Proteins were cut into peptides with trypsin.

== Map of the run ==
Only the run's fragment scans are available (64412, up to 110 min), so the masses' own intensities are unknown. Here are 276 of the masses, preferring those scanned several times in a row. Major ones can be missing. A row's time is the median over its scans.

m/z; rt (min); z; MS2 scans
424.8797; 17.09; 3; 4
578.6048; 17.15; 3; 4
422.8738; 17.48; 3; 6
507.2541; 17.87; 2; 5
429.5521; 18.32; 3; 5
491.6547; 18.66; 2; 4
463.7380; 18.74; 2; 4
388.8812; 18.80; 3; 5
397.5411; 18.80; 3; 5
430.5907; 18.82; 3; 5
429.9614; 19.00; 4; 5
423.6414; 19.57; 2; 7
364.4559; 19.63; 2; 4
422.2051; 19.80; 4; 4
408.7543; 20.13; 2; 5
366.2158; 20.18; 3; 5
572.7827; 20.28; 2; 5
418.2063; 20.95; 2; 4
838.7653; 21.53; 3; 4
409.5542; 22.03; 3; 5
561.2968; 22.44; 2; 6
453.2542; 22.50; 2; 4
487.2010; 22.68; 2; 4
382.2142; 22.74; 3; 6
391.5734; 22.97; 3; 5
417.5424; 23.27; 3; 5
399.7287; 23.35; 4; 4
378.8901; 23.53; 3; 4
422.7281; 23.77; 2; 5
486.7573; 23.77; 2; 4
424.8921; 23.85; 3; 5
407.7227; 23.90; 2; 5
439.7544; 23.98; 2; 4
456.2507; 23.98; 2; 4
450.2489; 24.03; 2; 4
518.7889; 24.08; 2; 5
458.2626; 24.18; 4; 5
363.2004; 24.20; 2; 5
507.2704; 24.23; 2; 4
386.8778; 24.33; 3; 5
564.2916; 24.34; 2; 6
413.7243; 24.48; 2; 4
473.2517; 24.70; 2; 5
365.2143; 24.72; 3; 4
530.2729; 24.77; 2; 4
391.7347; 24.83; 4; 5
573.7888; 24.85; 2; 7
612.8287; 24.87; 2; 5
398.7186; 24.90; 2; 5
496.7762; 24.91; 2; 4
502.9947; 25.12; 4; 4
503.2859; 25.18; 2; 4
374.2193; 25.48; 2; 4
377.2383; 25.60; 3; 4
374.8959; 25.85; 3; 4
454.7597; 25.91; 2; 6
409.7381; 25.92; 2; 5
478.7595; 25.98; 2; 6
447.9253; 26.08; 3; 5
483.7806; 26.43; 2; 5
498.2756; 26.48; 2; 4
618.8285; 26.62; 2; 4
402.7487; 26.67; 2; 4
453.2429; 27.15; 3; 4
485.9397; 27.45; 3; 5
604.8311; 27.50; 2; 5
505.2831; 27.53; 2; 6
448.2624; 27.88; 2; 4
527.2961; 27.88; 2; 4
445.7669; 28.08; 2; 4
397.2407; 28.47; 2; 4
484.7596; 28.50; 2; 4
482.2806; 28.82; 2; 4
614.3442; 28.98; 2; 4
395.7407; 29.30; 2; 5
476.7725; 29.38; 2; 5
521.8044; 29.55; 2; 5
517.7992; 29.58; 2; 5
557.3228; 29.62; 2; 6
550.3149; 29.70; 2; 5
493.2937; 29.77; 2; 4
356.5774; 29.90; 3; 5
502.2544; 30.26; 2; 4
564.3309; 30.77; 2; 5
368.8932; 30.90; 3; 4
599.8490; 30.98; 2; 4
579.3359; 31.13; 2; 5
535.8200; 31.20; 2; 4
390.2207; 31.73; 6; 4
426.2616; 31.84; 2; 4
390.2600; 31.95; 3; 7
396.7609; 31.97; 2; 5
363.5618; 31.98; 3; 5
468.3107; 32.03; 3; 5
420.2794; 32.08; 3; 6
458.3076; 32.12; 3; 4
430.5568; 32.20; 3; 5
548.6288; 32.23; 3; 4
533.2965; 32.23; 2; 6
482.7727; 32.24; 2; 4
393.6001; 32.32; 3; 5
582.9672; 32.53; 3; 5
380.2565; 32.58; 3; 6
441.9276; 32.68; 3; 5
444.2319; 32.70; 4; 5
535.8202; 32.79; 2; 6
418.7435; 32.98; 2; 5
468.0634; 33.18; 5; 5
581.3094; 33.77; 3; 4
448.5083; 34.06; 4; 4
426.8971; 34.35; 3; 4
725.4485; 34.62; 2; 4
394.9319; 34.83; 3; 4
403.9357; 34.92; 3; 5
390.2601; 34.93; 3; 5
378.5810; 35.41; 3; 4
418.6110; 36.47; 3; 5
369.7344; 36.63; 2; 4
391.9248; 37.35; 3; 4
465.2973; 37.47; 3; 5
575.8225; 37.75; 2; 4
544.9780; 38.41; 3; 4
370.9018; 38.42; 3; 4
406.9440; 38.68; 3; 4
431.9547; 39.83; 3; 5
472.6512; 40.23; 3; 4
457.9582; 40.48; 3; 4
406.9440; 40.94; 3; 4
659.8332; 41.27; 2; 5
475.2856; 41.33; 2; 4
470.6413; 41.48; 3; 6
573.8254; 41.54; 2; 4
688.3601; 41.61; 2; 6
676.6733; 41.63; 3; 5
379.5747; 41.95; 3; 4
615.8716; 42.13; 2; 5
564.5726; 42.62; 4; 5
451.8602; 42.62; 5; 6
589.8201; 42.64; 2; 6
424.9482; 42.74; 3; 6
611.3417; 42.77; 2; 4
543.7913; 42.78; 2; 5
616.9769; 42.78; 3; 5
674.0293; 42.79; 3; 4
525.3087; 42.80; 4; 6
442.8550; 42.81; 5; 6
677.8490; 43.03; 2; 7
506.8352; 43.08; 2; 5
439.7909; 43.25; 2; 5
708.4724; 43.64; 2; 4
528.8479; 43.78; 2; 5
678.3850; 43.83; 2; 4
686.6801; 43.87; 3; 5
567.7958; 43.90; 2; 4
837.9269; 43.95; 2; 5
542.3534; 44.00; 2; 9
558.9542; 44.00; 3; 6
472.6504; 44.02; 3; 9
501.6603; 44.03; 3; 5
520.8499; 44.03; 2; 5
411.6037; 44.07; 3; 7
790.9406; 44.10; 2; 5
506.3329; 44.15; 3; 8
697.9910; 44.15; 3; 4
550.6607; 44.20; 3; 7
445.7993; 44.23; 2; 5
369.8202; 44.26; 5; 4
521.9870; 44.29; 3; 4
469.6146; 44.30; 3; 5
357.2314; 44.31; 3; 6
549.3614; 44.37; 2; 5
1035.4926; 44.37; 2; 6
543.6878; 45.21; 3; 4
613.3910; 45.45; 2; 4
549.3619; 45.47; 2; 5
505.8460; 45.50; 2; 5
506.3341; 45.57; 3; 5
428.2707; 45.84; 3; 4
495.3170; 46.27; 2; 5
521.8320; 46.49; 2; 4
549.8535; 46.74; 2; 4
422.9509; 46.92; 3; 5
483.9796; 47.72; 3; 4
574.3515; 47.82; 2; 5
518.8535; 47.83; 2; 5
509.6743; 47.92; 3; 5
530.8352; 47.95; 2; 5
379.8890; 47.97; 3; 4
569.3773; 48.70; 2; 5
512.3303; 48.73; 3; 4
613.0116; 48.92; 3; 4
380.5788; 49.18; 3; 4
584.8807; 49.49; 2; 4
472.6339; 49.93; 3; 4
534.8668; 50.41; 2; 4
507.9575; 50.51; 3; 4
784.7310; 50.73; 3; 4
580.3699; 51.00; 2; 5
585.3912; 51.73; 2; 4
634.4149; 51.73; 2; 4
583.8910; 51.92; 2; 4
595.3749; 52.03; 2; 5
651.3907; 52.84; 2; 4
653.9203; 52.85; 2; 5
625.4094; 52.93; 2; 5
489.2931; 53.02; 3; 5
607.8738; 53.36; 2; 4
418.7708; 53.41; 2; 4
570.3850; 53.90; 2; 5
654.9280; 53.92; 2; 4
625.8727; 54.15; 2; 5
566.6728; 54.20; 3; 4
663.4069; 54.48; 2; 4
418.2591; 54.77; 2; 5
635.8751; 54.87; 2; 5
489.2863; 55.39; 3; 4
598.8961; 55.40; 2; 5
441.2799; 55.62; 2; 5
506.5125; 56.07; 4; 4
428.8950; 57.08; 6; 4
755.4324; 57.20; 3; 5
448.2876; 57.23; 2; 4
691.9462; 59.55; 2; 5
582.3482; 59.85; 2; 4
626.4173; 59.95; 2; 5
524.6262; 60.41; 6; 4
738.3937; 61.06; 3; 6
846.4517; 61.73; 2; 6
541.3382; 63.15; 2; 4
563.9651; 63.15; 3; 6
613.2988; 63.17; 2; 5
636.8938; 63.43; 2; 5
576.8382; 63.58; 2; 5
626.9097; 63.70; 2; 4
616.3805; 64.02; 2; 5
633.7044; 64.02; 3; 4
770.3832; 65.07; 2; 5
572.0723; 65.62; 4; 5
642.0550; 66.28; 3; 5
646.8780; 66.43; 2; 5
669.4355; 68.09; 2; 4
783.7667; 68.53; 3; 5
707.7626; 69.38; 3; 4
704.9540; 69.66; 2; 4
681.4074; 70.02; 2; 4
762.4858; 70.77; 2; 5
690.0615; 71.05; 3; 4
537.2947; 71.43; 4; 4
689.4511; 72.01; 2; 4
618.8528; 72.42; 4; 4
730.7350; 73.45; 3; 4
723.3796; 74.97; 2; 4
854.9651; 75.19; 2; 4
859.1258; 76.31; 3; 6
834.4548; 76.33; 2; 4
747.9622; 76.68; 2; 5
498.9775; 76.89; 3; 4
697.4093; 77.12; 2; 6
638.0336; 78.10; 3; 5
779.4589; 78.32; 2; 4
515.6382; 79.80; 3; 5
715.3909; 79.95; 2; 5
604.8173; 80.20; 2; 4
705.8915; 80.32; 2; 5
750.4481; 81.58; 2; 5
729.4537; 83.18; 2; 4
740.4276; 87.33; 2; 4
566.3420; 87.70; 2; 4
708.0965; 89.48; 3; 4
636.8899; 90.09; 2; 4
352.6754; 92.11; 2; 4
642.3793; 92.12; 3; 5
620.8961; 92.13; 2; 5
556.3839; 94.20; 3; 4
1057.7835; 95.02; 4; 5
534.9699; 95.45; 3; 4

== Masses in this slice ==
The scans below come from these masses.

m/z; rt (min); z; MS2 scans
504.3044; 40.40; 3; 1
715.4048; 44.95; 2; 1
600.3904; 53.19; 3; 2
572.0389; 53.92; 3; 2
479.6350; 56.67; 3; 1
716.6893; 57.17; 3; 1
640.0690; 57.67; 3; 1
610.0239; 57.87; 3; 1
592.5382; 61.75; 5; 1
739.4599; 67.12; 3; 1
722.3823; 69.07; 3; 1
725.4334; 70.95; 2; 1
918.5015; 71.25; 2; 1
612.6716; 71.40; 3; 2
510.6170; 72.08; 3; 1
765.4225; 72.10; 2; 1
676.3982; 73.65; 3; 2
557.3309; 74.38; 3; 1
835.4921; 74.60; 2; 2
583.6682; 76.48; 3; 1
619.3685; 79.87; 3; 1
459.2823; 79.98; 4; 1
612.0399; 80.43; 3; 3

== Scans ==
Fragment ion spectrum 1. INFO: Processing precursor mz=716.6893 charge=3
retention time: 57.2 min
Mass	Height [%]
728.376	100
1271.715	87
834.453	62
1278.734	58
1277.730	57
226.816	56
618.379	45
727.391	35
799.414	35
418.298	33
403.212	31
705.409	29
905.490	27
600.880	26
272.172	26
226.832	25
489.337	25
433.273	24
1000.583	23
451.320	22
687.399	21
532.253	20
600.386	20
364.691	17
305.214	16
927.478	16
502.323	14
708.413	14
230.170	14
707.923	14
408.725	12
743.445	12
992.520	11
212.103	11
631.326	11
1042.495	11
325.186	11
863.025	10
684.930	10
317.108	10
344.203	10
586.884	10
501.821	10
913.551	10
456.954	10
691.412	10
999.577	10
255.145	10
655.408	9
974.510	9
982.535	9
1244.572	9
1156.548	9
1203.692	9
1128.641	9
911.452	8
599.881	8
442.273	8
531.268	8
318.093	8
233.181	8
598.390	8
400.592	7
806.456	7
Assigned peaks:
y2 +PR: 272.172
y3 +M: 403.212
y4 +Q[Deamidated]: 532.253
y5 +V: 631.326
y6 +P: 728.376
y6 2+: 364.691
y7 +A: 799.414
y8 +Q: 927.478
y9 +D: 1042.495
y10 +N: 1156.548
b1 +[TMTpro]-L: 418.298
b2 +A: 489.337
b3 +E: 618.379
b4 +S: 705.409
b5 +E: 834.453
b6 +A: 905.490
b7 +S: 992.520
y2-NH3: 255.145
b4-H2O: 687.399
b7-H2O: 974.510
a5: 806.456
internal SND: 317.108
whole tag: 305.214
Best candidate: [TMTpro]-LAESEASNDQAPVQ[Deamidated]MPR (prob. 0.98)

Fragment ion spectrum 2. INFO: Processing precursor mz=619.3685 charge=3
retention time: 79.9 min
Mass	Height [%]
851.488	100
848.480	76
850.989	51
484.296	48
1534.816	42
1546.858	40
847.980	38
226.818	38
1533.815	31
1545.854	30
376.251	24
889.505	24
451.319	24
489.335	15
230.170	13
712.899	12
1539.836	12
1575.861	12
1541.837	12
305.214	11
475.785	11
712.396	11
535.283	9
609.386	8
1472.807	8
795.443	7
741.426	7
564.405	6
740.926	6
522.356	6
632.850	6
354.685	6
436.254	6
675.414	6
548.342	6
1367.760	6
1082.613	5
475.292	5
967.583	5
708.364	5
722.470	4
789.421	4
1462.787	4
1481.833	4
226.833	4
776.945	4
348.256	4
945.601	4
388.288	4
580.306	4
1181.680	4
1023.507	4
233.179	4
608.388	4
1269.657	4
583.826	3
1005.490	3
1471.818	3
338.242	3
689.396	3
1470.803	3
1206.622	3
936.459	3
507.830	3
Assigned peaks: nothing assigned
Best candidate: no confident match

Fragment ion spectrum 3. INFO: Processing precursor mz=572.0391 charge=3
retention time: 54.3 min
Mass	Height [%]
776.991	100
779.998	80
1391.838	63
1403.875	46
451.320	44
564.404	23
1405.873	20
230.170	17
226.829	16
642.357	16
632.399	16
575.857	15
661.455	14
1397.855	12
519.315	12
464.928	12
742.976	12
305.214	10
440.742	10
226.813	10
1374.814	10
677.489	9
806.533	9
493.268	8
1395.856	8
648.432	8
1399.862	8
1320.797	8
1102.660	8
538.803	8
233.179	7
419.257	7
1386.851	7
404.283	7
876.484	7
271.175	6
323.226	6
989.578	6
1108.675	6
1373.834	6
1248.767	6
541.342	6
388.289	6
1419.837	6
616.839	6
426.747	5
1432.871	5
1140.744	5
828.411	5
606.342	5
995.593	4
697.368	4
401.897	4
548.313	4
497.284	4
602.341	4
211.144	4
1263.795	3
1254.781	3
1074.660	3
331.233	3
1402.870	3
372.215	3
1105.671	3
Assigned peaks:
y1 +K[TMTpro]: 451.320
y2 +L: 564.404
y3 +L: 677.489
y4 +E: 806.533
y6 2+ +GK[TMTpro]: 648.432
b1 +[TMTpro]-N: 419.257
b4 2+ +GK[TMTpro]E: 519.315
b5 2+ +L: 575.857
b6 +L: 1263.795
b6 2+: 632.399
whole tag: 305.214
Best candidate: [TMTpro]-NGK[TMTpro]ELLK[TMTpro] (prob. 0.99)

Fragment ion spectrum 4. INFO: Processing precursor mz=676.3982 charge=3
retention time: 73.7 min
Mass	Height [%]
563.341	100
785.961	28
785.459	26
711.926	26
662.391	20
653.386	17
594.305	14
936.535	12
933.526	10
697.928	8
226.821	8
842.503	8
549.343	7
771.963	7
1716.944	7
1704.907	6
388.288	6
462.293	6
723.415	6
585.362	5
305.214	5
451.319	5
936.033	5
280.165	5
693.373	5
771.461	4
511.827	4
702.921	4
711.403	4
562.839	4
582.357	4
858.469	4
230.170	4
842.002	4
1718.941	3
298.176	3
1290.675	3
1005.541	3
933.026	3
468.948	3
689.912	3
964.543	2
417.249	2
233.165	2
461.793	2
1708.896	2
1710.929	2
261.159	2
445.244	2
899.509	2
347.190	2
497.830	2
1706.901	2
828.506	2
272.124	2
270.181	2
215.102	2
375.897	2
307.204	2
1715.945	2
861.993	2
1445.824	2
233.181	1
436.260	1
Assigned peaks:
y1 +K[TMTpro]: 451.319
y2 +M: 582.357
y3 +E: 711.403
y4 +F: 858.469
y5 +F: 1005.541
y8 +GEV: 1290.675
b3 2+ +[TMTpro]-K[TMTpro]GE: 462.293
b4 2+ +V: 511.827
b5 2+ +F: 585.362
b7 +FE: 1445.824
b7 2+: 723.415
whole tag: 305.214
Best candidate: [TMTpro]-K[TMTpro]GEVFFEMK[TMTpro] (prob. 0.90)

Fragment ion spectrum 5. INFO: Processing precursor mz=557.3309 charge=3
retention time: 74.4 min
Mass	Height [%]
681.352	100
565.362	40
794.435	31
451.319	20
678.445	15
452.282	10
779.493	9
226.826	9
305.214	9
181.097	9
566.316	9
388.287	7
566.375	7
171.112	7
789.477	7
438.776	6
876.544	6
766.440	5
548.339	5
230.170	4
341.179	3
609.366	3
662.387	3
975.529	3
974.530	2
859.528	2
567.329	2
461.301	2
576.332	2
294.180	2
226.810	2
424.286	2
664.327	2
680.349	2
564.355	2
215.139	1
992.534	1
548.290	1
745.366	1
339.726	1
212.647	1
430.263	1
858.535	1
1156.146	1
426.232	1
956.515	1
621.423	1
Assigned peaks:
y1 +K[TMTpro]: 451.319
y2 +N: 565.362
y3 +L: 678.445
y3 2+: 339.726
y4 +T: 779.493
y5 +P: 876.544
y5 2+: 438.776
b1 +[TMTpro]-F: 452.282
b3 +ND: 681.352
b4 +L: 794.435
b6 +PT: 992.534
y2-NH3: 548.339
y5-H2O: 858.535
y5-NH3 2+: 430.263
b3-NH3: 664.327
b6-H2O: 974.530
a1: 424.286
a4: 766.440
internal TL: 215.139
internal PTLN: 426.232
whole tag: 305.214
b6-H2O isotope: 975.529
Best candidate: [TMTpro]-FNDLPTLNK[TMTpro] (prob. 0.99)

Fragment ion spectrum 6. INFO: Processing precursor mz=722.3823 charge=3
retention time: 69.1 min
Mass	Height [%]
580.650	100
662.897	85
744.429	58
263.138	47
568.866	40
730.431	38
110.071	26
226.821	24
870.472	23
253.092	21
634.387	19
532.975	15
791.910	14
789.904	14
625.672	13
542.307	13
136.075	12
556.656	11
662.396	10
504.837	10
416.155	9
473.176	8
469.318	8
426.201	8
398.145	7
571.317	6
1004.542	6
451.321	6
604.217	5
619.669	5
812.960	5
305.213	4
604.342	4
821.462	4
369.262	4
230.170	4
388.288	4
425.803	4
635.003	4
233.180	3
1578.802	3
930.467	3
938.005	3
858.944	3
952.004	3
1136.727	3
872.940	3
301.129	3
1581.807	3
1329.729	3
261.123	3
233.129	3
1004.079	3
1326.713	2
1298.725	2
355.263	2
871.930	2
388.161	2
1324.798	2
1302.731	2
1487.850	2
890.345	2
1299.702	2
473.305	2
Assigned peaks:
y2 +PF: 263.138
y3 +Y: 426.201
b1 2+ +[TMTpro]-K[TMTpro]: 369.262
b2 2+ +I: 425.803
b3 2+ +S: 469.318
b4 2+ +A: 504.837
b5 +Q: 1136.727
b5 2+: 568.866
b6 2+ +M: 634.387
b7 +G: 1324.798
b7 2+: 662.897
b8 +Y: 1487.850
b8 2+: 744.429
b9 2+ +H: 812.960
b10 2+ +D: 870.472
b11 2+ +Y: 952.004
internal YP-CO: 233.129
internal HD: 253.092
internal YP: 261.123
internal YH: 301.129
internal AQMG: 388.161
internal YHD: 416.155
internal GYHD: 473.176
imm. H: 110.071
imm. Y: 136.075
whole tag: 305.213
Best candidate: [TMTpro]-K[TMTpro]ISAQMGYHDYPF (prob. 0.99)

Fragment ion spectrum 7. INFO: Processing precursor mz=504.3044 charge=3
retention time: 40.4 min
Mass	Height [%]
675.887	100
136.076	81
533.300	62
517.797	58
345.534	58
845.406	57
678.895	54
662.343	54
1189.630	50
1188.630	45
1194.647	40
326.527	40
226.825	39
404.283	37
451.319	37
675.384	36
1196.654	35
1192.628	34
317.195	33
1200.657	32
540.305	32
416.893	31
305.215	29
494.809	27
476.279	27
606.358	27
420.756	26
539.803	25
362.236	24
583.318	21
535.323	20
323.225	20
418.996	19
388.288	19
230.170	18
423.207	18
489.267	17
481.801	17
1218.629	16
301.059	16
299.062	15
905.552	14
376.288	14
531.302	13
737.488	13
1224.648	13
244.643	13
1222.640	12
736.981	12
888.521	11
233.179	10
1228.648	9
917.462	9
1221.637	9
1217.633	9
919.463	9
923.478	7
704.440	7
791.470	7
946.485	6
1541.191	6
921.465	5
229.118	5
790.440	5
Assigned peaks:
y1 +K[TMTpro]: 451.319
y5: 905.552
b1 +[TMTpro]-V: 404.283
b2 +M: 535.323
b3 +A: 606.358
b5 +PS: 790.440
y3-NH3: 704.440
y4-NH3: 791.470
y5-NH3: 888.521
a1: 376.288
whole tag: 305.215
Best candidate: [TMTpro]-VMAPSNRK[TMTpro] (prob. 0.90)

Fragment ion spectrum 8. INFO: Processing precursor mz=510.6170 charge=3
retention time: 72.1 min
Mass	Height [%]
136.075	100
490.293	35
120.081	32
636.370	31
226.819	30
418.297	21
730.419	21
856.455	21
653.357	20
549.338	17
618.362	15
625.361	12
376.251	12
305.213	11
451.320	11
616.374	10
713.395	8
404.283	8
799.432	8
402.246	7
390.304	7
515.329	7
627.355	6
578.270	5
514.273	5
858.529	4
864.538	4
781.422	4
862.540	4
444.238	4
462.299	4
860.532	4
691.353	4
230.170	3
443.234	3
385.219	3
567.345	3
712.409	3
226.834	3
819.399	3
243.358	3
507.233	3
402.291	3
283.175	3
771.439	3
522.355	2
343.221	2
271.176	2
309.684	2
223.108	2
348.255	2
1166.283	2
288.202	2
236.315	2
Assigned peaks:
y2 +LR: 288.202
y3 +N: 402.246
y4 +L: 515.329
y5 +T: 616.374
y6 +N: 730.419
b1 +[TMTpro]-A: 376.251
b2 +N: 490.293
b3 +Y: 653.357
y2-NH3: 271.176
y3-NH3: 385.219
y6-H2O: 712.409
y6-NH3: 713.395
a1: 348.255
a2: 462.299
a3: 625.361
imm. F: 120.081
imm. Y: 136.075
whole tag: 305.213
Best candidate: [TMTpro]-ANYFNTLNLR (prob. 0.99)

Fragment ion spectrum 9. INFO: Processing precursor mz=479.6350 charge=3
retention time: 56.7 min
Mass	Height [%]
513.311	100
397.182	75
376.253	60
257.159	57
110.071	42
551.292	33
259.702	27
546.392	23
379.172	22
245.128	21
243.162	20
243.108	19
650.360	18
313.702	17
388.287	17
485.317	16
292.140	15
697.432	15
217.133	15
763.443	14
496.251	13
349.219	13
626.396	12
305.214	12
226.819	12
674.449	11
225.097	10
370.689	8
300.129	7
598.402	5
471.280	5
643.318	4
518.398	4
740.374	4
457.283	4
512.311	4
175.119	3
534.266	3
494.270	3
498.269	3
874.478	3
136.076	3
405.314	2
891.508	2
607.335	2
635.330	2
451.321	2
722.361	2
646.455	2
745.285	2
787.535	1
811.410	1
Assigned peaks:
y1 +R: 175.119
y4 +VGY: 494.270
y5 +G: 551.292
y6 +V: 650.360
y7 +L: 763.443
y8 +Q: 891.508
b2 +K[TMTpro]L: 546.392
b3 +Q: 674.449
b4 +L: 787.535
y5-NH3: 534.266
y8-NH3: 874.478
a1: 405.314
a2: 518.398
a3: 646.455
imm. Y: 136.076
whole tag: 305.214
Best candidate: K[TMTpro]LQLVGVGYR (prob. 0.90)

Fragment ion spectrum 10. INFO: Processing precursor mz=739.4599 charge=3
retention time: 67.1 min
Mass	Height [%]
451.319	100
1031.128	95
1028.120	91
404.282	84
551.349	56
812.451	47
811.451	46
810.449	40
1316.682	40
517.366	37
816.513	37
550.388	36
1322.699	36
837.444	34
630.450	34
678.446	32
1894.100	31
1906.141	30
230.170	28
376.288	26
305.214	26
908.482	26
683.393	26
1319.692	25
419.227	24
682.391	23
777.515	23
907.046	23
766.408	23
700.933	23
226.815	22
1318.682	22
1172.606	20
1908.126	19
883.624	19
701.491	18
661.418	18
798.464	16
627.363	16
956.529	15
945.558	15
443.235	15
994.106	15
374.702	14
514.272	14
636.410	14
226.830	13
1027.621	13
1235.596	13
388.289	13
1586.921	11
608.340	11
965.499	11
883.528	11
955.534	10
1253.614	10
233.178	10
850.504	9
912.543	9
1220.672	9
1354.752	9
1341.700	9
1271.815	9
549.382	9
Assigned peaks:
y1 +K[TMTpro]: 451.319
y2 +K[TMTpro]: 883.624
y4 2+ +TI: 549.382
y6 +SS: 1271.815
y6 2+: 636.410
y7 2+ +E: 700.933
y9 +AD: 1586.921
y10 2+ +L: 850.504
y11 2+ +L: 907.046
b1 +[TMTpro]-V: 404.282
b2 +L: 517.366
b3 +L: 630.450
b4 +A: 701.491
b5 +D: 816.513
b6 +E: 945.558
b9 +SST: 1220.672
b11 2+ +IK[TMTpro]: 883.528
a1: 376.288
whole tag: 305.214
Best candidate: [TMTpro]-VLLADESSTIK[TMTpro]K[TMTpro] (prob. 0.99)

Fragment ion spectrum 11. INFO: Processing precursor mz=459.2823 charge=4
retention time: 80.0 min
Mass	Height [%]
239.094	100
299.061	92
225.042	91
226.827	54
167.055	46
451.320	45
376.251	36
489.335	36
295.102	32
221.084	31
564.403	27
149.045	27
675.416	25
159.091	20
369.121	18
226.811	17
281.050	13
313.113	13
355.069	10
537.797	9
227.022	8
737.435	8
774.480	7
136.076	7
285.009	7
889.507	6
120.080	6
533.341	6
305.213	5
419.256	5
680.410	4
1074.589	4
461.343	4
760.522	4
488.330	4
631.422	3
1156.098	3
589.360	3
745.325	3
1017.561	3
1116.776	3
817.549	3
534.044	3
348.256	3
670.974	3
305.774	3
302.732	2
Assigned peaks:
y1 +K[TMTpro]: 451.320
y2 +L: 564.403
y4 +PV: 760.522
y5 +G: 817.549
b1 +[TMTpro]-A: 376.251
b2 +I: 489.335
b3 +W: 675.416
b4 +V: 774.480
b5 +D: 889.507
b6 +Q: 1017.561
b7 +G: 1074.589
a1: 348.256
a2: 461.343
imm. W: 159.091
whole tag: 305.213
Best candidate: [TMTpro]-AIWVDQGPVLK[TMTpro] (prob. 0.99)

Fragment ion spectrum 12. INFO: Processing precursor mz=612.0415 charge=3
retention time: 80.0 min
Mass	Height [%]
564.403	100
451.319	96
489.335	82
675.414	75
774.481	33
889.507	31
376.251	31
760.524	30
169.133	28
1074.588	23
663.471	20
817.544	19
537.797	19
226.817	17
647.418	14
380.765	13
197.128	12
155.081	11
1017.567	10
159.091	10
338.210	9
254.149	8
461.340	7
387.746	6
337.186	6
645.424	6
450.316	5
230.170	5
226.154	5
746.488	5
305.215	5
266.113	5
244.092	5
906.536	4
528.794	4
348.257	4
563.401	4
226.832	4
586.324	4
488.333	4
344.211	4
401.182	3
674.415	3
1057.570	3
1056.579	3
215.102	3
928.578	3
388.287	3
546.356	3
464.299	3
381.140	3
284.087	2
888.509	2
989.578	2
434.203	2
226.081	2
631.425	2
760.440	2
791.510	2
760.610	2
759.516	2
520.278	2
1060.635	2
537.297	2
Same neutral mass as scan 11, in a different charge state and at about the same time. Shared peaks include scan 11's b4, b5, b6, b7, y1, y2, y4 and y5.
Assigned peaks:
y1 +K[TMTpro]: 451.319
y2 +L: 564.403
y3 +V: 663.471
y4 +P: 760.524
y4 2+: 380.765
y5 +G: 817.544
y7 +DQ: 1060.635
b1 +[TMTpro]-A: 376.251
b2 +I: 489.335
b3 +W: 675.414
b4 +V: 774.481
b5 +D: 889.507
b6 +Q: 1017.567
b7 +G: 1074.588
y6-NH3: 928.578
b7-H2O: 1056.579
b7-NH3: 1057.570
a1: 348.257
a2: 461.340
a3: 647.418
a4: 746.488
a6: 989.578
internal GP: 155.081
internal PV-CO: 169.133
internal PV: 197.128
internal VD: 215.102
internal DQ: 244.092
internal GPV: 254.149
internal WVD: 401.182
imm. W: 159.091
whole tag: 305.215
Best candidate: [TMTpro]-AIWVDQGPVLK[TMTpro] (prob. 0.99)

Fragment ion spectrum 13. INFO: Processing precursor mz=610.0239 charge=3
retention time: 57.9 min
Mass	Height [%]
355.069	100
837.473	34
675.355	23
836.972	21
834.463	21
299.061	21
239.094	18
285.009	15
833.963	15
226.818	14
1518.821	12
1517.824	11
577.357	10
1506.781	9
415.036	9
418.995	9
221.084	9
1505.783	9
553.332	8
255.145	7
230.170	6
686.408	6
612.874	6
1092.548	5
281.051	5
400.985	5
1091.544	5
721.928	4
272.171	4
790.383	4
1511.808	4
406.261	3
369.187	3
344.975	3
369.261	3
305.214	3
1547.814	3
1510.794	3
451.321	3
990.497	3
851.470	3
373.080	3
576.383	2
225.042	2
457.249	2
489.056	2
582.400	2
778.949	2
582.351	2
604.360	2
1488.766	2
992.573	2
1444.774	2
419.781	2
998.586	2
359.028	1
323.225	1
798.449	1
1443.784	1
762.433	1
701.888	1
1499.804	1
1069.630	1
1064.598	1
Assigned peaks:
y2 +PR: 272.171
y4 +AN: 457.249
y6 +AF: 675.355
y7 +D: 790.383
y9 +SL: 990.497
y10 +T: 1091.544
b1 2+ +[TMTpro]-K[TMTpro]: 369.261
b2 2+ +T: 419.781
b5 2+ +SLD: 577.357
b6 2+ +A: 612.874
b7 2+ +F: 686.408
b8 2+ +A: 721.928
b9 2+ +N: 778.949
y2-NH3: 255.145
y3-NH3: 369.187
whole tag: 305.214
y10 isotope: 1092.548
Best candidate: [TMTpro]-K[TMTpro]TSLDAFANPR (prob. 0.99)

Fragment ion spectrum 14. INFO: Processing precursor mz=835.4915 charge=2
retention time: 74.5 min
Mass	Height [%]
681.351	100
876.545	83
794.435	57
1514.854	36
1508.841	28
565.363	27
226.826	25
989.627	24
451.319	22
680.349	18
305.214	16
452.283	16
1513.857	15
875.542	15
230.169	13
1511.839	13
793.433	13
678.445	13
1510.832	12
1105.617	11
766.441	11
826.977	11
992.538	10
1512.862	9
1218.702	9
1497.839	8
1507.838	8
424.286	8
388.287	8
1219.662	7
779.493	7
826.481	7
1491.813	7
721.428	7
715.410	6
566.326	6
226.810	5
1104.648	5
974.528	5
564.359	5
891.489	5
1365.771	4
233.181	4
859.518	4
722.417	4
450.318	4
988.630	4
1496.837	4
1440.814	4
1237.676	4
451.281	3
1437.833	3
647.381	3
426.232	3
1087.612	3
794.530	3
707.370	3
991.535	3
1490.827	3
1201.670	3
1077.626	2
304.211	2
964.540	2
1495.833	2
Same neutral mass as scan 5, in a different charge state and at about the same time. Recurring here: that scan's b3, b4, b6, y1, y2, y3, y4 and y5.
Assigned peaks:
y1 +K[TMTpro]: 451.319
y2 +N: 565.363
y3 +L: 678.445
y4 +T: 779.493
y5 +P: 876.545
y6 +L: 989.627
y7 +D: 1104.648
y8 +N: 1218.702
b1 +[TMTpro]-F: 452.283
b2 +N: 566.326
b3 +D: 681.351
b4 +L: 794.435
b5 +P: 891.489
b6 +T: 992.538
b7 +L: 1105.617
b8 +N: 1219.662
y5-NH3: 859.518
b6-H2O: 974.528
b7-H2O: 1087.612
a1: 424.286
a4: 766.441
a6: 964.540
a7: 1077.626
precursor-H2O 2+: 826.481
precursor-NH3 2+: 826.977
internal PTLN: 426.232
whole tag: 305.214
Best candidate: [TMTpro]-FNDLPTLNK[TMTpro] (prob. 0.99)

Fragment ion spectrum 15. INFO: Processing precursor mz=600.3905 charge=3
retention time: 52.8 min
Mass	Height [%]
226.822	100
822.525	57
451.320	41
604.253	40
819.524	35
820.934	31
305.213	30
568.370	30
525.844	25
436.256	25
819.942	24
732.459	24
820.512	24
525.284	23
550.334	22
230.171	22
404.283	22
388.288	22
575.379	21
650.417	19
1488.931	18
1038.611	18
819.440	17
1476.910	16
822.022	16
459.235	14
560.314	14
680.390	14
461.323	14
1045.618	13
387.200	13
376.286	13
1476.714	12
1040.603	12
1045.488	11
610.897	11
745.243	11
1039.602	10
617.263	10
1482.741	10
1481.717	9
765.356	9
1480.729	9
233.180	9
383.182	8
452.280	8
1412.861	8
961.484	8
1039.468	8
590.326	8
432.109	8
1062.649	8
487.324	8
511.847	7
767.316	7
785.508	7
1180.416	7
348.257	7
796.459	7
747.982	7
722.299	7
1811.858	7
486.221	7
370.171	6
Assigned peaks:
y1 +K[TMTpro]: 451.320
y3 +AQ: 650.417
y7: 1062.649
b3 2+ +[TMTpro]-K[TMTpro]AL: 461.323
b4 2+ +E: 525.844
b5 2+ +V: 575.379
b6 2+ +A: 610.897
y4-NH3: 732.459
y7-NH3: 1045.618
whole tag: 305.213
Best candidate: [TMTpro]-K[TMTpro]ALEVAQK[TMTpro] (prob. 0.98)

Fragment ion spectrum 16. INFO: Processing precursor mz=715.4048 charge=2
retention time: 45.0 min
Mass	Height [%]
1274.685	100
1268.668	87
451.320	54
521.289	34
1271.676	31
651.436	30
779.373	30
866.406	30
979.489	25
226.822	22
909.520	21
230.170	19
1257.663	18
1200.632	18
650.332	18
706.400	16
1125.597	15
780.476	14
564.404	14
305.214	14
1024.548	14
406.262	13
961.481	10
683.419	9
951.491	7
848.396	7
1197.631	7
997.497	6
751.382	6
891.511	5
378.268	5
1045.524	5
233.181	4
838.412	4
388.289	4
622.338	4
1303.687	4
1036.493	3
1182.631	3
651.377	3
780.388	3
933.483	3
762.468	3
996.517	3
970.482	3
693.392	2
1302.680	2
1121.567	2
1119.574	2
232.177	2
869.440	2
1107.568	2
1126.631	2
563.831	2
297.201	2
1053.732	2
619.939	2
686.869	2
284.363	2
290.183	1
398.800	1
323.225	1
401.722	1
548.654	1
Assigned peaks:
y1 +K[TMTpro]: 451.320
y2 +L: 564.404
y3 +S: 651.436
y4 +E: 780.476
y5 +E: 909.520
y6 +D: 1024.548
b1 +[TMTpro]-T: 406.262
b2 +D: 521.289
b3 +E: 650.332
b4 +E: 779.373
b5 +S: 866.406
b6 +L: 979.489
y4-H2O: 762.468
y5-H2O: 891.511
b5-H2O: 848.396
b6-H2O: 961.481
a1: 378.268
a3: 622.338
a4: 751.382
a5: 838.412
a6: 951.491
precursor-H2O 2+: 706.400
whole tag: 305.214
Best candidate: [TMTpro]-TDEESLK[TMTpro] (prob. 0.99)

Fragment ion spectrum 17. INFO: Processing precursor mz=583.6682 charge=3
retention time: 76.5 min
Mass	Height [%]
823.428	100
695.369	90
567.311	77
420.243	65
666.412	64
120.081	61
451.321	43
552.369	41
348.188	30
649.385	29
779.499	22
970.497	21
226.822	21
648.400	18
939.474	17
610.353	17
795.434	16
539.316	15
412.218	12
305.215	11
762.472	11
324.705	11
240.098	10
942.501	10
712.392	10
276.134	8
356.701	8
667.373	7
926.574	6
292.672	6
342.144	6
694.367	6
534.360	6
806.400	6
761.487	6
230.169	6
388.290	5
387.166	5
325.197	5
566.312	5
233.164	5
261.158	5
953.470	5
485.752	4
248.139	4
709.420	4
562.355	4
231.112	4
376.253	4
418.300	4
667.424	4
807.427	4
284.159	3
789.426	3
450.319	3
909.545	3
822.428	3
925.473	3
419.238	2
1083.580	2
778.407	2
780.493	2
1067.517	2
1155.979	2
Assigned peaks:
y1 +K[TMTpro]: 451.321
y2 +T: 552.369
y3 +N: 666.412
y4 +L: 779.499
y5 +F: 926.574
b1 +[TMTpro]-D: 420.243
b2 +F: 567.311
b3 +Q: 695.369
b4 +Q: 823.428
b5 +F: 970.497
b6 +L: 1083.580
y2-H2O: 534.360
y3-H2O: 648.400
y3-NH3: 649.385
y3-H2O 2+: 324.705
y3-NH3 2+: 325.197
y4-H2O: 761.487
y4-NH3: 762.472
y5-NH3: 909.545
b4-NH3: 806.400
b5-NH3: 953.470
a2: 539.316
a3: 667.373
a4: 795.434
a5: 942.501
internal FL-CO: 233.164
internal FQ-CO: 248.139
internal FL: 261.158
internal FQ: 276.134
imm. F: 120.081
whole tag: 305.215
Best candidate: [TMTpro]-DFQQFLNTK[TMTpro] (prob. 0.99)

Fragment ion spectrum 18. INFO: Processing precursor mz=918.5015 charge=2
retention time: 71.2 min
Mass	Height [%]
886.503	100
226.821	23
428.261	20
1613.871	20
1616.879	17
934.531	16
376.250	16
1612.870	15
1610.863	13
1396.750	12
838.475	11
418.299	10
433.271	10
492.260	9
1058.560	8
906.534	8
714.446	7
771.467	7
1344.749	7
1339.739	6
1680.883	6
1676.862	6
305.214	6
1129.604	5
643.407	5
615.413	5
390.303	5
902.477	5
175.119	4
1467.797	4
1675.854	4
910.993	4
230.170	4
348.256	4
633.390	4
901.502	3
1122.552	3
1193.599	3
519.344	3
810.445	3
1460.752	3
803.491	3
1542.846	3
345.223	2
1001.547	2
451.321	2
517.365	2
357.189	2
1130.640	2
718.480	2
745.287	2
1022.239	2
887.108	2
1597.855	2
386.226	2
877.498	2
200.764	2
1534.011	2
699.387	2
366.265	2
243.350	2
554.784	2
Assigned peaks:
y1 +R: 175.119
y3 +GI: 345.223
y4 +M[Oxidation]: 492.260
y8: 902.477
y10 +GY: 1122.552
y11 +A: 1193.599
y14 +GPL: 1460.752
b1 +[TMTpro]-A: 376.250
b2 +G: 433.271
b4 +PL: 643.407
b5 +A: 714.446
b6 +G: 771.467
b7 +Y: 934.531
b9 +PV: 1130.640
b11 +VD: 1344.749
y4-CH4SO: 428.261
y8-CH4SO: 838.475
y10-CH4SO: 1058.560
y11-CH4SO: 1129.604
y13-CH4SO: 1339.739
y14-CH4SO: 1396.750
a1: 348.256
a4: 615.413
a7: 906.534
precursor-CH4SO 2+: 886.503
whole tag: 305.214
Best candidate: [TMTpro]-AGPLAGYPVVDM[Oxidation]GIR (prob. 0.99)

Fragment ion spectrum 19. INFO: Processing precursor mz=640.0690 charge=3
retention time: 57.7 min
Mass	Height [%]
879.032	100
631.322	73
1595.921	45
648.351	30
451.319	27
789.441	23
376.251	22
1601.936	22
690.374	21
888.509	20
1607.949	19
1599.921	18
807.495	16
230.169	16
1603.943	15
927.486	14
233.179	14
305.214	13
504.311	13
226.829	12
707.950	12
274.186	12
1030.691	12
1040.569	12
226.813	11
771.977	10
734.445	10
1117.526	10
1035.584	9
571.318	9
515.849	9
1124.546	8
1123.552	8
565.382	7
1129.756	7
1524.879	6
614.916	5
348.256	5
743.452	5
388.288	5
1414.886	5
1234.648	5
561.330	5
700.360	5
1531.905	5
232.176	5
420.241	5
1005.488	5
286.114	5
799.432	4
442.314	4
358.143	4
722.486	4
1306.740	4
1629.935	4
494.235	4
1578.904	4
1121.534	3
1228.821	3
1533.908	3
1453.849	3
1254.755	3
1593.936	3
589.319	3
Assigned peaks:
y1 +K[TMTpro]: 451.319
y2 2+ +K[TMTpro]: 442.314
y3 +F: 1030.691
y3 2+: 515.849
y4 +V: 1129.756
y4 2+: 565.382
y5 +V: 1228.821
y5 2+: 614.916
y7 +GE: 1414.886
y7 2+: 707.950
y8 2+ +Q: 771.977
b1 +[TMTpro]-A: 376.251
b2 +Q: 504.311
b3 +G: 561.330
b4 +E: 690.374
b5 +V: 789.441
b6 +V: 888.509
b7 +F: 1035.584
b8 2+ +K[TMTpro]: 734.445
a1: 348.256
whole tag: 305.214
Best candidate: [TMTpro]-AQGEVVFK[TMTpro]K[TMTpro] (prob. 0.99)

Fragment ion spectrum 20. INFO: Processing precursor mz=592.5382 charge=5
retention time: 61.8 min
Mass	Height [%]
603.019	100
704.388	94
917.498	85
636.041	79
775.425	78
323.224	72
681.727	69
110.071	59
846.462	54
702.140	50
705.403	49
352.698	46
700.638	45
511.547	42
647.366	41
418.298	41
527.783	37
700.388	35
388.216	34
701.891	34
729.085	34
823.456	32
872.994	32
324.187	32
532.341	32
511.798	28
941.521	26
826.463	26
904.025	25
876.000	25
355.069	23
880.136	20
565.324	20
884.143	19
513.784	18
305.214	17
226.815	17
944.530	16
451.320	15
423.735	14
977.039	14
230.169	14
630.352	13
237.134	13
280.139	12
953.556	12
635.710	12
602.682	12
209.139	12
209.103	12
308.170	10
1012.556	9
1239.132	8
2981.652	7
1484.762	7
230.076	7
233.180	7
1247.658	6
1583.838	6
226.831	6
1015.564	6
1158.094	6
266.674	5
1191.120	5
Assigned peaks:
b1 +[TMTpro]-I: 418.298
b2 +N: 532.341
b3 +D: 647.366
b4 +G: 704.388
b5 +A: 775.425
b6 +A: 846.462
b7 +A: 917.498
b8 2+ +H: 527.783
internal AAH: 280.139
internal AHV: 308.170
imm. H: 110.071
whole tag: 305.214
Best candidate: [TMTpro]-INDGAAAHVLM[Oxidation]SESEAK[TMTpro]K[TMTpro]R picked at isotope +3 (prob. 0.90)

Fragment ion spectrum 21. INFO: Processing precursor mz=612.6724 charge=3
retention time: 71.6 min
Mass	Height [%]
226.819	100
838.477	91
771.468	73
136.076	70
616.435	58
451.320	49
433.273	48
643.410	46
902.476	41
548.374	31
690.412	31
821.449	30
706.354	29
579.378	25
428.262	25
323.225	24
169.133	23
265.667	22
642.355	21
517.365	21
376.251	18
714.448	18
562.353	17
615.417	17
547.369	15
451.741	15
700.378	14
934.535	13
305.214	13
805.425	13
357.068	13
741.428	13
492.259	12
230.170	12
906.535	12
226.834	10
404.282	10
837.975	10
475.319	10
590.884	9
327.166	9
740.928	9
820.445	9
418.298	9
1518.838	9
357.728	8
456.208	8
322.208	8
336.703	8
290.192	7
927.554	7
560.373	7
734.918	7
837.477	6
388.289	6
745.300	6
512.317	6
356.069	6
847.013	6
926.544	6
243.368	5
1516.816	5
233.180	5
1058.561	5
Same neutral mass as scan 18, in a different charge state and at about the same time. Recurring here: that scan's b1, b2, b4, b5, b6, b7, y4 and y8.
Assigned peaks:
y4: 492.259
y6 +VD: 706.354
y7 +V: 805.425
y8 +P: 902.476
y8 2+: 451.741
b1 +[TMTpro]-A: 376.251
b2 +G: 433.273
b4 +PL: 643.410
b5 +A: 714.448
b6 +G: 771.468
b7 +Y: 934.535
y4-CH4SO: 428.262
y6-CH4SO: 642.355
y7-CH4SO: 741.428
y8-CH4SO: 838.477
y10-CH4SO: 1058.561
b3-H2O: 512.317
a4: 615.417
a7: 906.535
imm. Y: 136.076
whole tag: 305.214
Best candidate: [TMTpro]-AGPLAGYPVVDM[Oxidation]GIR (prob. 0.99)

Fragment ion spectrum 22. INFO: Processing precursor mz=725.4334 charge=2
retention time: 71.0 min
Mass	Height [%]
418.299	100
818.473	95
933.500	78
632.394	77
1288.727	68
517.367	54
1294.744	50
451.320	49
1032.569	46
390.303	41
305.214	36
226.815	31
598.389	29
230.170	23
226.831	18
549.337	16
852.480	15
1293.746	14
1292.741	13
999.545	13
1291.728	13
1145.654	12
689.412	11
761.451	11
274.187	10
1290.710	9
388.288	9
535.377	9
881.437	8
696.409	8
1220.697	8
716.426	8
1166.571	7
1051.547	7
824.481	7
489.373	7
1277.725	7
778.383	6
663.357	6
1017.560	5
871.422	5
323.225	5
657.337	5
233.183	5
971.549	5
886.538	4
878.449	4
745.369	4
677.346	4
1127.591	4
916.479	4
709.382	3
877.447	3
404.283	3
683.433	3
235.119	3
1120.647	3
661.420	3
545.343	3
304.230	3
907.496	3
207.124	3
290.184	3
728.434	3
Assigned peaks:
y1 +K[TMTpro]: 451.320
y2 +F: 598.389
y3 +Y: 761.451
y4 +G: 818.473
y5 +N[Deamidated]: 933.500
y6 +V: 1032.569
b1 +[TMTpro]-I: 418.299
b2 +V: 517.367
b3 +N[Deamidated]: 632.394
b4 +G: 689.412
b5 +Y: 852.480
b6 +F: 999.545
y5-NH3: 916.479
a1: 390.303
a2: 489.373
a4: 661.420
a5: 824.481
a6: 971.549
precursor-H2O 2+: 716.426
whole tag: 305.214
Best candidate: [TMTpro]-IVN[Deamidated]GYFK[TMTpro] (prob. 0.99)

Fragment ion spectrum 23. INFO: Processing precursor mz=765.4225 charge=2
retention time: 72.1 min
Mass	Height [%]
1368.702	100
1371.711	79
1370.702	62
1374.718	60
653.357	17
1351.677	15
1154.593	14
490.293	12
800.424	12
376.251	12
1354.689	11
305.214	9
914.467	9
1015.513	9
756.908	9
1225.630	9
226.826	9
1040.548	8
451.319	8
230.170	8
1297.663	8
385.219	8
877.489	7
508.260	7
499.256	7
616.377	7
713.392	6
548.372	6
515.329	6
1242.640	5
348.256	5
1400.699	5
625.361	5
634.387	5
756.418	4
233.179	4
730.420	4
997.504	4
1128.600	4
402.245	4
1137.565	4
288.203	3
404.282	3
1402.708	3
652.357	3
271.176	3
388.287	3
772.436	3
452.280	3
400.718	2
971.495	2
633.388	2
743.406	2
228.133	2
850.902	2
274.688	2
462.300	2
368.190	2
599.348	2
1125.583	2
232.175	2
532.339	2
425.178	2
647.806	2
Same neutral mass as scan 8, at another charge and at about the same time. The peaks in common include that scan's b1, b2, b3, y2, y3, y4, y5 and y6.
Assigned peaks:
y2 +LR: 288.203
y3 +N: 402.245
y4 +L: 515.329
y5 +T: 616.377
y6 +N: 730.420
y7 +F: 877.489
y8 +Y: 1040.548
y9 +N: 1154.593
b1 +[TMTpro]-A: 376.251
b2 +N: 490.293
b3 +Y: 653.357
b4 +F: 800.424
b5 +N: 914.467
b6 +T: 1015.513
b7 +L: 1128.600
b8 +N: 1242.640
y2-NH3: 271.176
y3-NH3: 385.219
y5-NH3: 599.348
y6-NH3: 713.392
y9-NH3: 1137.565
b6-H2O: 997.504
a1: 348.256
a2: 462.300
a3: 625.361
precursor-H2O 2+: 756.418
precursor-NH3 2+: 756.908
internal NYF: 425.178
whole tag: 305.214
Best candidate: [TMTpro]-ANYFNTLNLR (prob. 0.99)

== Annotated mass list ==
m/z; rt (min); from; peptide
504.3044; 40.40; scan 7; [TMTpro]-VMAPSNRK[TMTpro]
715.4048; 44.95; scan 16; [TMTpro]-TDEESLK[TMTpro]
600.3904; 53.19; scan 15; [TMTpro]-K[TMTpro]ALEVAQK[TMTpro]
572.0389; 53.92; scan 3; [TMTpro]-NGK[TMTpro]ELLK[TMTpro]
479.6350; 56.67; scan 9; K[TMTpro]LQLVGVGYR
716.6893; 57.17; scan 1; [TMTpro]-LAESEASNDQAPVQ[Deamidated]MPR
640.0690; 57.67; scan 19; [TMTpro]-AQGEVVFK[TMTpro]K[TMTpro]
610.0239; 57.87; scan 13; [TMTpro]-K[TMTpro]TSLDAFANPR
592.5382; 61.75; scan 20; [TMTpro]-INDGAAAHVLM[Oxidation]SESEAK[TMTpro]K[TMTpro]R picked at isotope +3
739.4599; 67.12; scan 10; [TMTpro]-VLLADESSTIK[TMTpro]K[TMTpro]
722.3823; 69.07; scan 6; [TMTpro]-K[TMTpro]ISAQMGYHDYPF
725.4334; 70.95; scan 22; [TMTpro]-IVN[Deamidated]GYFK[TMTpro]
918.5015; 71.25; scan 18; [TMTpro]-AGPLAGYPVVDM[Oxidation]GIR
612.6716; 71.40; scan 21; [TMTpro]-AGPLAGYPVVDM[Oxidation]GIR
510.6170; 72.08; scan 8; [TMTpro]-ANYFNTLNLR
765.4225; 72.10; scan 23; [TMTpro]-ANYFNTLNLR
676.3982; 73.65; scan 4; [TMTpro]-K[TMTpro]GEVFFEMK[TMTpro]
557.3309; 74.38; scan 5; [TMTpro]-FNDLPTLNK[TMTpro]
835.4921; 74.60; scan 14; [TMTpro]-FNDLPTLNK[TMTpro]
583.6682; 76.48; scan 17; [TMTpro]-DFQQFLNTK[TMTpro]
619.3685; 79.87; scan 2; unlabelled
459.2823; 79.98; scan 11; [TMTpro]-AIWVDQGPVLK[TMTpro]
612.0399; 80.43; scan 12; [TMTpro]-AIWVDQGPVLK[TMTpro]